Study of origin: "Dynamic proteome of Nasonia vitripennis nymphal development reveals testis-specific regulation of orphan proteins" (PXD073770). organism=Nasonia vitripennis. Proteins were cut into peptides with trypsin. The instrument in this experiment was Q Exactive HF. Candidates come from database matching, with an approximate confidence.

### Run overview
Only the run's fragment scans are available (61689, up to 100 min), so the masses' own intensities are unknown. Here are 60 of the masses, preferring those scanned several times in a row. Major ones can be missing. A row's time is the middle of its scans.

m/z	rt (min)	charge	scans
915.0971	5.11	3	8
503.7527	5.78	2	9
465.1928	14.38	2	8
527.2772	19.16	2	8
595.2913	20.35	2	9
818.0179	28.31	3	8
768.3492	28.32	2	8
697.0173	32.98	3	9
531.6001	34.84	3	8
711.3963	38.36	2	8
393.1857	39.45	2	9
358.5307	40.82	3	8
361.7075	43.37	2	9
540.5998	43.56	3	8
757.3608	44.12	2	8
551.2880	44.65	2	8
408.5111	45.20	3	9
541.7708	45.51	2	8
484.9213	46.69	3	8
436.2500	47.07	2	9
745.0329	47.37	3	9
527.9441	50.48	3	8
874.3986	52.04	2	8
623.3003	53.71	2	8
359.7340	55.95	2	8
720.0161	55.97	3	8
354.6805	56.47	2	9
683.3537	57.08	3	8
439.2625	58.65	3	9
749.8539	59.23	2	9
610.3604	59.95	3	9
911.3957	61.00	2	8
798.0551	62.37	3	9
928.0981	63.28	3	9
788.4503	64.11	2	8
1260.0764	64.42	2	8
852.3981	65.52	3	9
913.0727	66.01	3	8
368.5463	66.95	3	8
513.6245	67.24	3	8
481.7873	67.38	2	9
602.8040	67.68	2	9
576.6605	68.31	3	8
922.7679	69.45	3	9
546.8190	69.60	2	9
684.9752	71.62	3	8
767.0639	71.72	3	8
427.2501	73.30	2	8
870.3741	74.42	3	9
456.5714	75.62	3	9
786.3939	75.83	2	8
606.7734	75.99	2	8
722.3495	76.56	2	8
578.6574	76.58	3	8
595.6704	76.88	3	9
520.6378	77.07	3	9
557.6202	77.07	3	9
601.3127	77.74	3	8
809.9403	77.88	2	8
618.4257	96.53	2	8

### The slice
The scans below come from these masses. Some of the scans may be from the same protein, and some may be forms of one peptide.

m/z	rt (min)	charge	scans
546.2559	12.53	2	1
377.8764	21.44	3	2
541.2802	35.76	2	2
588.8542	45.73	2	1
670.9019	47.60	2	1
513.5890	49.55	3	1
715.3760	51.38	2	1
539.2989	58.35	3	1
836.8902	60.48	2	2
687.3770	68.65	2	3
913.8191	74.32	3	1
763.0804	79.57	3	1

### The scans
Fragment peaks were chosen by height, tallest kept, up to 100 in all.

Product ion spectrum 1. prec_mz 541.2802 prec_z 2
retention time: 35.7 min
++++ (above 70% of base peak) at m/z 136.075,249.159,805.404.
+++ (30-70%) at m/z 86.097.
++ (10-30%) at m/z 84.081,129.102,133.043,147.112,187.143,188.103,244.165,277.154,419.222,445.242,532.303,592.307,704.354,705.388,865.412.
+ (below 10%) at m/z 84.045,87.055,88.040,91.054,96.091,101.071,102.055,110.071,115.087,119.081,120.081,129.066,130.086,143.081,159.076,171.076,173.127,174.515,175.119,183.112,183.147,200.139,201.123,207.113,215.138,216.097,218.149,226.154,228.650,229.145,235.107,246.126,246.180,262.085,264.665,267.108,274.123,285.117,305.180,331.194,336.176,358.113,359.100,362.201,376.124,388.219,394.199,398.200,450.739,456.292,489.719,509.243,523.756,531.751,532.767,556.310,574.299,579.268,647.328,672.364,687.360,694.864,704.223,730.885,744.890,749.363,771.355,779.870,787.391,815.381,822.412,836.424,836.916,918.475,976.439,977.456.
Peaks accounted for: 147.112 = y1 +K, 218.149 = y2 +A, 305.180 = y3 +S, 362.201 = y4 +G, 419.222 = y5 +G, 532.303 = y6 +L, 647.328 = y7 +D, 704.354 = y8 +G, 805.404 = y9 +T, 918.475 = y10 +L, 277.154 = b2 +YL, 129.102 = y1-H2O, 130.086 = y1-NH3, 200.139 = y2-H2O, 201.123 = y2-NH3, 787.391 = y9-H2O, 394.199 = y9-H2O++, 450.739 = y10-H2O++, 249.159 = a2, 532.767 = precursor-NH3++, 159.076 = internal-TG, 187.143 = internal-LT-CO, 215.138 = internal-LT, 216.097 = internal-GSA, 84.081 = immonium K-NH3, 86.097 = immonium L/I, 88.040 = immonium D, 136.075 = immonium Y
Plausible peptides: {"YLTGDLGGSAK": 0.99}
From: Isocitrate dehydrogenase [NAD] subunit, mitochondrial (100115212, A0A7M7Q8T7)

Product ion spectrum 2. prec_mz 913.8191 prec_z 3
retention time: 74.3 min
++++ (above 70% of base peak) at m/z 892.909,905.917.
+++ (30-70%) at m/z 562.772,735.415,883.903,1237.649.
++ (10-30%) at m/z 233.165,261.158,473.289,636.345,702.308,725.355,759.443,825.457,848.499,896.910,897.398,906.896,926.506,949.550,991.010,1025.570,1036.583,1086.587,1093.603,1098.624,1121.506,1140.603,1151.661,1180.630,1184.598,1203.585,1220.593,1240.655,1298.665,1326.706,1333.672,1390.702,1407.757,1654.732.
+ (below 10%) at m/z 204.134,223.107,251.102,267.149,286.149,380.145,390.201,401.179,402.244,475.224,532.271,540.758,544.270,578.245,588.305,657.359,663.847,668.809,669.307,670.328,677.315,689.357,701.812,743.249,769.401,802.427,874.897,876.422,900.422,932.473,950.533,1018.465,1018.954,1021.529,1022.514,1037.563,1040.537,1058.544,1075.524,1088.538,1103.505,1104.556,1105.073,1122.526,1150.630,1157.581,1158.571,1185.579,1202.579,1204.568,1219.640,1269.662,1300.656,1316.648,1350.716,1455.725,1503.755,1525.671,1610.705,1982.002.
Peaks accounted for: 204.134 = y2 +GK, 825.457 = y8, 926.506 = y9 +T, 1025.570 = y10 +V, 1140.603 = y11 +D, 1326.706 = y13 +SV, 663.847 = y13++, 1455.725 = y14 +E, 991.010 = y18++, 1040.537 = y19++ +V, 261.158 = b2 +IF, 390.201 = b3 +E, 532.271 = b5 +AA, 759.443 = b7 +KV, 1098.624 = b10 +PIE, 233.165 = a2
Plausible peptides: {"IFEAAKVPIEWESVDVTPVRGPDGK": 0.99}
From: Isocitrate dehydrogenase [NAD] subunit, mitochondrial (100115212, A0A7M7Q8T7)

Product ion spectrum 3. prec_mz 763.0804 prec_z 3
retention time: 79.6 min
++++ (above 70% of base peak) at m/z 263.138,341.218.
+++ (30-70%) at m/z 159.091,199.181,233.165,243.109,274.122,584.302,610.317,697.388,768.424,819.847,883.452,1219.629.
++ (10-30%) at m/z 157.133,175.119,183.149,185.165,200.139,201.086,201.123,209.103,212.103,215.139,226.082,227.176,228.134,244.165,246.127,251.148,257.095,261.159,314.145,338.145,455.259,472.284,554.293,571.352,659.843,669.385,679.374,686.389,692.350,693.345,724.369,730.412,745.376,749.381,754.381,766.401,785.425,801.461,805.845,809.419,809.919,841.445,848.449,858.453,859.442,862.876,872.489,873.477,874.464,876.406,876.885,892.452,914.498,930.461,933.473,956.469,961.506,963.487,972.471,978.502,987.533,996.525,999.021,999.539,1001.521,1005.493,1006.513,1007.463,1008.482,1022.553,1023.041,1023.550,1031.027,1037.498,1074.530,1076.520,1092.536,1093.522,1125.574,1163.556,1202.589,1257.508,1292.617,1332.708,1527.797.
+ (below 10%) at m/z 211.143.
Peaks accounted for: 175.119 = y1 +R, 472.284 = y4 +TPV, 571.352 = y5 +V, 686.389 = y6 +D, 872.489 = y8 +SV, 1001.521 = y9 +E, 261.159 = b2 +IF, 1006.513 = b18++, 455.259 = y4-NH3, 228.134 = y4-NH3++, 768.424 = y7-NH3, 233.165 = a2, 159.091 = immonium W
Plausible peptides: {"IFEAAKVPIEWESVDVTPVR at M+2": 0.70}
From: Isocitrate dehydrogenase [NAD] subunit, mitochondrial (100115212, A0A7M7Q8T7), if the peptide is right

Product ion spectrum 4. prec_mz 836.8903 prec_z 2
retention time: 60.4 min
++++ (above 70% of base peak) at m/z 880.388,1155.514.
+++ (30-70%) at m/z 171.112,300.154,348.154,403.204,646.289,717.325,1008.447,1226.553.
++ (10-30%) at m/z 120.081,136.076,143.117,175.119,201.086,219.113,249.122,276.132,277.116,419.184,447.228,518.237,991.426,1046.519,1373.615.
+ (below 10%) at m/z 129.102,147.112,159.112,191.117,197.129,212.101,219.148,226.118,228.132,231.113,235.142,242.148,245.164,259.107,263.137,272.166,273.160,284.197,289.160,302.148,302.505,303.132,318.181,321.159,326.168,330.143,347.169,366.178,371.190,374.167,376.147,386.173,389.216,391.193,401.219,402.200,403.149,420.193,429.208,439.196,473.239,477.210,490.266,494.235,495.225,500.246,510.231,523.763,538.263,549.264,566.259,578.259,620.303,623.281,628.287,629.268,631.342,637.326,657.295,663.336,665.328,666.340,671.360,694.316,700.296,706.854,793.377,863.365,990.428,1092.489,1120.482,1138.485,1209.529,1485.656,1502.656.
Peaks accounted for: 175.119 = y1 +R, 289.160 = y2 +N, 403.204 = y3 +N, 646.289 = y5 +QD, 717.325 = y6 +A, 880.388 = y7 +Y, 1008.447 = y8 +Q, 1155.514 = y9 +F, 578.259 = y9++, 1226.553 = y10 +A, 1373.615 = y11 +F, 1502.656 = y12 +E, 171.112 = b2 +VA, 300.154 = b3 +E, 665.328 = b6 +FAF, 386.173 = y3-NH3, 629.268 = y5-NH3, 700.296 = y6-NH3, 863.365 = y7-NH3, 990.428 = y8-H2O, 991.426 = y8-NH3, 1138.485 = y9-NH3, 1209.529 = y10-NH3, 429.208 = b4-H2O, 500.246 = b5-H2O, 143.117 = a2, 191.117 = internal-FA-CO, 201.086 = internal-AE, 219.113 = internal-FA, 249.122 = internal-EF-CO, 259.107 = internal-EF-H2O, 276.132 = internal-FQ, 277.116 = internal-EF, 330.143 = internal-AEF-H2O, 347.169 = internal-AFQ, 348.154 = internal-AEF, 366.178 = internal-FAF, 439.196 = internal-FQY, 494.235 = internal-FAFQ, 495.225 = internal-EFAF, 510.231 = internal-AFQY, 120.081 = immonium F, 136.076 = immonium Y
Plausible peptides: {"VAEFAFQYAQDNNR": 0.99}
From: Isocitrate dehydrogenase [NAD] subunit, mitochondrial (100115212, A0A7M7Q8T7)

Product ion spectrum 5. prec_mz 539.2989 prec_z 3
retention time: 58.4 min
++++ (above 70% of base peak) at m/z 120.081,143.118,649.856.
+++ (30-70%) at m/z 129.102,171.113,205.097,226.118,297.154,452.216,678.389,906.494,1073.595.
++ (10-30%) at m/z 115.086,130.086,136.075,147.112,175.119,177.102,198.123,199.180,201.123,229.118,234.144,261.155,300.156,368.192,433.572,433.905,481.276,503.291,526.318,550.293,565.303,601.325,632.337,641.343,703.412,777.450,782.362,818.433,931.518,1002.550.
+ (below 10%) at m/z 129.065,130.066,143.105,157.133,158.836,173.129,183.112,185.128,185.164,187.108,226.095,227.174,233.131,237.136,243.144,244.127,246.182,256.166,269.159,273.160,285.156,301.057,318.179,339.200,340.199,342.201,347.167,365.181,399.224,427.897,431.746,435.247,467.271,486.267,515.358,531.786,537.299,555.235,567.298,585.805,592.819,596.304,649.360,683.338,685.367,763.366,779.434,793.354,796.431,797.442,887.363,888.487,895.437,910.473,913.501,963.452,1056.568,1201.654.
Peaks accounted for: 147.112 = y1 +K, 261.155 = y2 +N, 503.291 = y4 +NK, 703.412 = y6 +SI, 818.433 = y7 +D, 931.518 = y8 +I, 1002.550 = y9 +A, 1073.595 = y10 +A, 537.299 = y10++, 1201.654 = y11 +Q, 601.325 = y11++, 649.856 = y12++ +P, 433.572 = y12+++, 205.097 = b2 +FG, 318.179 = b3 +I, 685.367 = b7, 129.102 = y1-H2O, 130.086 = y1-NH3, 243.144 = y2-H2O, 244.127 = y2-NH3, 486.267 = y4-NH3, 913.501 = y8-H2O, 1056.568 = y10-NH3, 592.819 = y11-NH3++, 641.343 = y12-NH3++, 177.102 = a2, 256.166 = internal-AAI, 297.154 = internal-PQA, 339.200 = internal-IPQ, 368.192 = internal-PQAA, 481.276 = internal-PQAAI, 596.304 = internal-PQAAID, 120.081 = immonium F, 433.905 = y12+++ isotope
Plausible peptides: {"FGIPQAAIDSINKNK": 0.99}
From: Isocitrate dehydrogenase [NAD] subunit, mitochondrial (100115212, A0A7M7Q8T7)
Probably mixed in: AVEVLISMSK (2+), giving 171.113 = b2, 234.144 = y2, 300.156 = b3, 365.181 = y3, 399.224 = b4, 452.216 = y4, 565.303 = y5, 777.450 = y7, 906.494 = y8

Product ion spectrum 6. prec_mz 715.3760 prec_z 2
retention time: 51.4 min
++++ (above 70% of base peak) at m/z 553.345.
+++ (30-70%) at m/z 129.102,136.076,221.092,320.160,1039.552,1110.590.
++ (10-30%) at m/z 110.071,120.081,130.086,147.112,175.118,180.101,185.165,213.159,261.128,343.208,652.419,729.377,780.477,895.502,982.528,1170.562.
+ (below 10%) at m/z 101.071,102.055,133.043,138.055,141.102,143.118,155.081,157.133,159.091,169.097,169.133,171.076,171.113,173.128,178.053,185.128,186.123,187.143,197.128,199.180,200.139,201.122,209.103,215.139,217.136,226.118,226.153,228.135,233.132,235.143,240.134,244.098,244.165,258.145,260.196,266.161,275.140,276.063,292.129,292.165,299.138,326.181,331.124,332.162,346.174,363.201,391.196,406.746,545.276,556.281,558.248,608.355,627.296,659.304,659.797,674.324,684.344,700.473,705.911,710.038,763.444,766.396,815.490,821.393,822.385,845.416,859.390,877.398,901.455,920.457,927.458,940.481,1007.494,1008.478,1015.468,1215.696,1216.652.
Peaks accounted for: 175.118 = y1 +R, 343.208 = y3 +PA, 553.345 = y5 +PL, 652.419 = y6 +V, 780.477 = y7 +Q, 895.502 = y8 +D, 982.528 = y9 +S, 1039.552 = y10 +G, 1110.590 = y11 +A, 221.092 = b2 +YG, 320.160 = b3 +V, 391.196 = b4 +A, 877.398 = b9, 326.181 = y3-NH3, 763.444 = y7-NH3, 859.390 = b9-H2O, 292.165 = a3, 363.201 = a4, 141.102 = internal-PA-CO, 143.118 = internal-VA-CO, 169.097 = internal-PA, 169.133 = internal-VP-CO, 171.113 = internal-VA, 197.128 = internal-VP, 200.139 = internal-QV-CO, 228.135 = internal-QV, 331.124 = internal-SDQ, 101.071 = immonium Q, 136.076 = immonium Y
Plausible peptides: {"YGVAGSDQVPLPAR": 0.99}
From: protein kinase C (A0A7M7H3Q4)
Probably mixed in: IM(ox)YSVFEHNFK (2+), giving 147.112 = y1, 261.128 = b2, 674.324 = y5, 821.393 = y6, 920.457 = y7, 1007.494 = y8, 1170.562 = y9

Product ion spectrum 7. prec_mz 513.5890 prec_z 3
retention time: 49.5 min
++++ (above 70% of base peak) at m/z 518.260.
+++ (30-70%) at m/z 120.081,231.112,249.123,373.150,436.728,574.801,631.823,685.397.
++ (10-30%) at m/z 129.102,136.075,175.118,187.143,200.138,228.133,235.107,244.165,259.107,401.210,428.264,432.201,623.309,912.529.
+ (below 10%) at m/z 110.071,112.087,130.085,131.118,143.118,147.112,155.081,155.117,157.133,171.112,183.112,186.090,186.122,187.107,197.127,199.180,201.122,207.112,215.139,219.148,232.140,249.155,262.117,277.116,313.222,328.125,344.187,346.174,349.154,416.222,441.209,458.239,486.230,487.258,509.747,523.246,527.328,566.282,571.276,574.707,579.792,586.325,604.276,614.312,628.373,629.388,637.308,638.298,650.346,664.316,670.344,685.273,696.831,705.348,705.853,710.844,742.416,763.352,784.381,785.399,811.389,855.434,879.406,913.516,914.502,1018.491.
Peaks accounted for: 175.118 = y1 +R, 432.201 = y3 +PC(cam), 344.187 = y5++ +VR, 401.210 = y6++ +N, 436.728 = y7++ +A, 518.260 = y8++ +Y, 574.801 = y9++ +L, 631.823 = y10++ +N, 277.116 = b2 +EF, 571.276 = y4-NH3, 670.344 = y5-NH3, 784.381 = y6-NH3, 1018.491 = y8-NH3, 509.747 = y8-NH3++, 566.282 = y9-NH3++, 623.309 = y10-NH3++, 259.107 = b2-H2O, 373.150 = b3-H2O, 486.230 = b4-H2O, 249.123 = a2, 200.138 = internal-NL-CO, 207.112 = internal-YA-CO, 228.133 = internal-NL, 235.107 = internal-YA, 262.117 = internal-FN, 112.087 = immonium R-NH3, 120.081 = immonium F, 136.075 = immonium Y
Plausible peptides: {"EFNLYANVRPC(cam)R": 0.99}
From: Isocitrate dehydrogenase [NAD] subunit, mitochondrial (100115212, A0A7M7Q8T7)

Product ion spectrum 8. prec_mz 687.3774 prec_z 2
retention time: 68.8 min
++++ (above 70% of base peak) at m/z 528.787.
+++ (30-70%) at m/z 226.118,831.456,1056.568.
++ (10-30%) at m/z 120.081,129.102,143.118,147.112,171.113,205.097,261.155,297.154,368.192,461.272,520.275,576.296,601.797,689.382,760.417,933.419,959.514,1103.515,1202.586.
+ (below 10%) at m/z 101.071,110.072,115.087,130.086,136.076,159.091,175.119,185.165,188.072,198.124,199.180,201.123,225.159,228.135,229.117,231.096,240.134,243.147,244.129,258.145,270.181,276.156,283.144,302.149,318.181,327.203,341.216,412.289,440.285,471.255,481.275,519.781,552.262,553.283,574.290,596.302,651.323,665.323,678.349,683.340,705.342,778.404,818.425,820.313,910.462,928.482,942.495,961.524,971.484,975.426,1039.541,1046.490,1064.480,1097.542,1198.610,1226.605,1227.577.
Relative to scan 5, this peptide measures about 242.13 Da lighter. Shared peaks include that scan's b2, b3, y1 and y2. Moved by the same mass: that scan's y6 to 461.272 (y4 here), y7 to 576.296 (y5 here), y8 to 689.382 (y6 here), y9 to 760.417 (y7 here), y10 to 831.456 (y8 here).
Peaks accounted for: 147.112 = y1 +K, 261.155 = y2 +N, 461.272 = y4 +SI, 576.296 = y5 +D, 689.382 = y6 +I, 760.417 = y7 +A, 831.456 = y8 +A, 959.514 = y9 +Q, 1056.568 = y10 +P, 528.787 = y10++, 205.097 = b2 +FG, 318.181 = b3 +I, 129.102 = y1-H2O, 130.086 = y1-NH3, 243.147 = y2-H2O, 244.129 = y2-NH3, 942.495 = y9-NH3, 471.255 = y9-H2O++, 1039.541 = y10-NH3, 519.781 = y10-H2O++, 520.275 = y10-NH3++, 143.118 = internal-GI-CO, 171.113 = internal-GI, 198.124 = internal-PQ-CO, 201.123 = internal-SI, 226.118 = internal-PQ, 228.135 = internal-IN, 229.117 = internal-ID, 297.154 = internal-PQA, 368.192 = internal-PQAA, 481.275 = internal-PQAAI, 596.302 = internal-PQAAID, 101.071 = immonium Q, 120.081 = immonium F
Plausible peptides: {"FGIPQAAIDSINK": 0.99}
From: Isocitrate dehydrogenase [NAD] subunit, mitochondrial (100115212, A0A7M7Q8T7)

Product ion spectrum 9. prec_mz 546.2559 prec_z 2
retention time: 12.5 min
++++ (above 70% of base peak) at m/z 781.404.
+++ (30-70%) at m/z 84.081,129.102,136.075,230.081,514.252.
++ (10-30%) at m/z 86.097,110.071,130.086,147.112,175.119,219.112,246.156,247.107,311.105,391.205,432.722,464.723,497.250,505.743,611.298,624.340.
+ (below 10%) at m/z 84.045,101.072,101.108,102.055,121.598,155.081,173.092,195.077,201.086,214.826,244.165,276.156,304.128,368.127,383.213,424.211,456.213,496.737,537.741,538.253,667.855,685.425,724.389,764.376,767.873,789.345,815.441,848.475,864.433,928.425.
Peaks accounted for: 175.119 = y1 +R, 246.156 = y2 +A, 383.213 = y3 +H, 611.298 = y5 +NN, 724.389 = y6 +L, 781.404 = y7 +G, 391.205 = y7++, 464.723 = y8++ +M(ox), 311.105 = b2 +YM(ox), 368.127 = b3 +G, 764.376 = y7-NH3, 432.722 = y8-CH4SO++, 456.213 = y8-NH3++, 247.107 = b2-CH4SO, 304.128 = b3-CH4SO, 514.252 = precursor-CH4SO++, 537.741 = precursor-NH3++, 86.097 = immonium L/I, 110.071 = immonium H, 136.075 = immonium Y
Plausible peptides: {"YM(ox)GLNNHAR": 0.99}
From: Isocitrate dehydrogenase [NAD] subunit, mitochondrial (100115212, A0A7M7Q8T7)

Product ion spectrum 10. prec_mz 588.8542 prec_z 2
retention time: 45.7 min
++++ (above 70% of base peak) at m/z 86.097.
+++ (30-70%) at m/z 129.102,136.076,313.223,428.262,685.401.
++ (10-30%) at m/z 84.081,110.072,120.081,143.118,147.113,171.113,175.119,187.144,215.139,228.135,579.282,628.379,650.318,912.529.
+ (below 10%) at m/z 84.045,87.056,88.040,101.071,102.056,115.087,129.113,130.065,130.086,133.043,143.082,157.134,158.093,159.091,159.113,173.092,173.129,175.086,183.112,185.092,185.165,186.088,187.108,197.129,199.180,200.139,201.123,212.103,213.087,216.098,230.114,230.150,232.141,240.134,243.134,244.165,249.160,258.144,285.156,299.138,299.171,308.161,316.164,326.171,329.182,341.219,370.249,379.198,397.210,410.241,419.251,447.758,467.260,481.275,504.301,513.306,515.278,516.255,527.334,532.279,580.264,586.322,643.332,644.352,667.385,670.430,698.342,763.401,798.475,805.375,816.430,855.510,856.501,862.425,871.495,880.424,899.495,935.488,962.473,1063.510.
Peaks accounted for: 147.113 = y1 +K, 200.139 = b2 +KA, 313.223 = b3 +L, 515.278 = b5 +SD, 258.144 = b5++, 816.430 = b8 +VAM, 129.102 = y1-H2O, 130.086 = y1-NH3, 183.112 = b2-NH3, 667.385 = b7-H2O, 84.081 = immonium K-NH3, 86.097 = immonium L/I, 88.040 = immonium D
Plausible peptides: {"KALSDVAMIVK at M+2": 0.35}
From: protein kinase C (A0A7M7H3Q4), if the peptide is right

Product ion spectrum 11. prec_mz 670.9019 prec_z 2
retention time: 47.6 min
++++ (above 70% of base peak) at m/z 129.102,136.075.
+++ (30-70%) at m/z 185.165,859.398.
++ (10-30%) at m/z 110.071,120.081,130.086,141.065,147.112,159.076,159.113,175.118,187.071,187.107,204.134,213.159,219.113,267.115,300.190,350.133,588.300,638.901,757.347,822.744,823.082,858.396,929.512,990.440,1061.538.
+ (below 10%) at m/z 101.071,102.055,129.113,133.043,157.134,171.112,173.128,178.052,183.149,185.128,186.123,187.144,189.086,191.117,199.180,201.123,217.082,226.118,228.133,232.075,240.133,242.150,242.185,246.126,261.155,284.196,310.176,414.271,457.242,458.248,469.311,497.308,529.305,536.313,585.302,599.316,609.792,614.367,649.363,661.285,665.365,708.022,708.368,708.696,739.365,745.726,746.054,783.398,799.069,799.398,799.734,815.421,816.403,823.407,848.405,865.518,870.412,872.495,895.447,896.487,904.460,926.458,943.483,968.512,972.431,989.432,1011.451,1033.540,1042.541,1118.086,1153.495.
Peaks accounted for: 147.112 = y1 +K, 204.134 = y2 +G, 414.271 = y4 +PI, 872.495 = y8, 929.512 = y9 +G, 529.305 = y10++ +K, 614.367 = y12++ +GL, 171.112 = b2 +IG, 284.196 = b3 +L, 469.311 = b5 +KG, 129.102 = y1-H2O, 130.086 = y1-NH3, 186.123 = y2-H2O, 187.107 = y2-NH3, 300.190 = y3-NH3, 497.308 = y5-H2O, 865.518 = y9-CH4SO, 638.901 = precursor-CH4SO++
Plausible peptides: {"IGLKGPLM(ox)TPIGK": 0.90}
From: Isocitrate dehydrogenase [NAD] subunit, mitochondrial (100115212, A0A7M7Q8T7)
Probably mixed in: GEYMTGDQFYK (2+), giving 187.071 = b2, 310.176 = y2, 350.133 = b3, 457.242 = y3, 585.302 = y4, 757.347 = y6, 858.396 = y7, 989.432 = y8

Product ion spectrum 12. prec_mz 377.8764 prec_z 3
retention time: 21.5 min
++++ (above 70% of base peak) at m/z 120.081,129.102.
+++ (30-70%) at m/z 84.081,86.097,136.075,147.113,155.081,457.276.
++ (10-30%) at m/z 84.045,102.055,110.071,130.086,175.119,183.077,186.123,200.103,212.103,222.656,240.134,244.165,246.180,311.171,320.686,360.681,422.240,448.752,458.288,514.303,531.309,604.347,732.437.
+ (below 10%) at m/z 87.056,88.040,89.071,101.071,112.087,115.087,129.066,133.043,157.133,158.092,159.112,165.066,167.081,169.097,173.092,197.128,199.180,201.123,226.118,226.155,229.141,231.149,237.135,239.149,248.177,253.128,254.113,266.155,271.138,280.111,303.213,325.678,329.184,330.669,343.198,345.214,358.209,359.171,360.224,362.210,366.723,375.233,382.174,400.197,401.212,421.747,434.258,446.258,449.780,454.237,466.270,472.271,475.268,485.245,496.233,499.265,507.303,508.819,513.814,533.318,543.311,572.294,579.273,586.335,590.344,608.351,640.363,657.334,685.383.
Peaks accounted for: 147.113 = y1 +K, 246.180 = y2 +V, 360.224 = y3 +N, 457.276 = y4 +P, 229.141 = y4++, 604.347 = y5 +F, 732.437 = y6 +K, 366.723 = y6++, 466.270 = y8++ +AQ, 129.102 = y1-H2O, 130.086 = y1-NH3, 343.198 = y3-NH3, 358.209 = y6-NH3++, 422.240 = y7-NH3++, 183.077 = b2-H2O, 254.113 = b3-H2O, 382.174 = b4-H2O, 657.334 = b6-H2O, 102.055 = a1, 173.092 = a2, 271.138 = internal-AAQ, 311.171 = internal-PNV, 359.171 = internal-FPN, 475.268 = internal-AQKF, 84.045 = immonium E-H2O, 84.081 = immonium K-NH3, 87.056 = immonium N, 101.071 = immonium Q, 120.081 = immonium F
Plausible peptides: {"EAAQKFPNVK": 0.99}
From: Isocitrate dehydrogenase [NAD] subunit, mitochondrial (100115212, A0A7M7Q8T7)

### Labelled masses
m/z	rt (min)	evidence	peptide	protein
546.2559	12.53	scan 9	YM(ox)GLNNHAR	Isocitrate dehydrogenase [NAD] subunit, mitochondrial (A0A7M7Q8T7)
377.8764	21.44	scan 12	EAAQKFPNVK	Isocitrate dehydrogenase [NAD] subunit, mitochondrial (A0A7M7Q8T7)
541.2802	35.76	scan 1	YLTGDLGGSAK	Isocitrate dehydrogenase [NAD] subunit, mitochondrial (A0A7M7Q8T7)
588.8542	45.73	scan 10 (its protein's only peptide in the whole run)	KALSDVAMIVK at M+2 (only a guess)	protein kinase C (A0A7M7H3Q4), if the peptide is right (rests on one peptide)
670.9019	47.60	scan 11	IGLKGPLM(ox)TPIGK	Isocitrate dehydrogenase [NAD] subunit, mitochondrial (A0A7M7Q8T7)
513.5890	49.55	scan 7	EFNLYANVRPC(cam)R	Isocitrate dehydrogenase [NAD] subunit, mitochondrial (A0A7M7Q8T7)
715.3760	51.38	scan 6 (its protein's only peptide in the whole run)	YGVAGSDQVPLPAR	protein kinase C (A0A7M7H3Q4) (rests on one peptide)
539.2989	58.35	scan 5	FGIPQAAIDSINKNK	Isocitrate dehydrogenase [NAD] subunit, mitochondrial (A0A7M7Q8T7)
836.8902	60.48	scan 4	VAEFAFQYAQDNNR	Isocitrate dehydrogenase [NAD] subunit, mitochondrial (A0A7M7Q8T7)
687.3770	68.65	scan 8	FGIPQAAIDSINK	Isocitrate dehydrogenase [NAD] subunit, mitochondrial (A0A7M7Q8T7)
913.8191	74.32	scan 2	IFEAAKVPIEWESVDVTPVRGPDGK	Isocitrate dehydrogenase [NAD] subunit, mitochondrial (A0A7M7Q8T7)
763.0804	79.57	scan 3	IFEAAKVPIEWESVDVTPVR at M+2 (uncertain)	Isocitrate dehydrogenase [NAD] subunit, mitochondrial (A0A7M7Q8T7), if the peptide is right

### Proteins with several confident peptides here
- Scans 1, 2, 4, 5, 7, 8, 9, 11 and 12: 9 peptides of Isocitrate dehydrogenase [NAD] subunit, mitochondrial (100115212, A0A7M7Q8T7). These scans cover residues 62-114, 126-137, 188-201, 226-235, 325-333 and 348-358 of its 375 residues. Scan 3 may belong here too.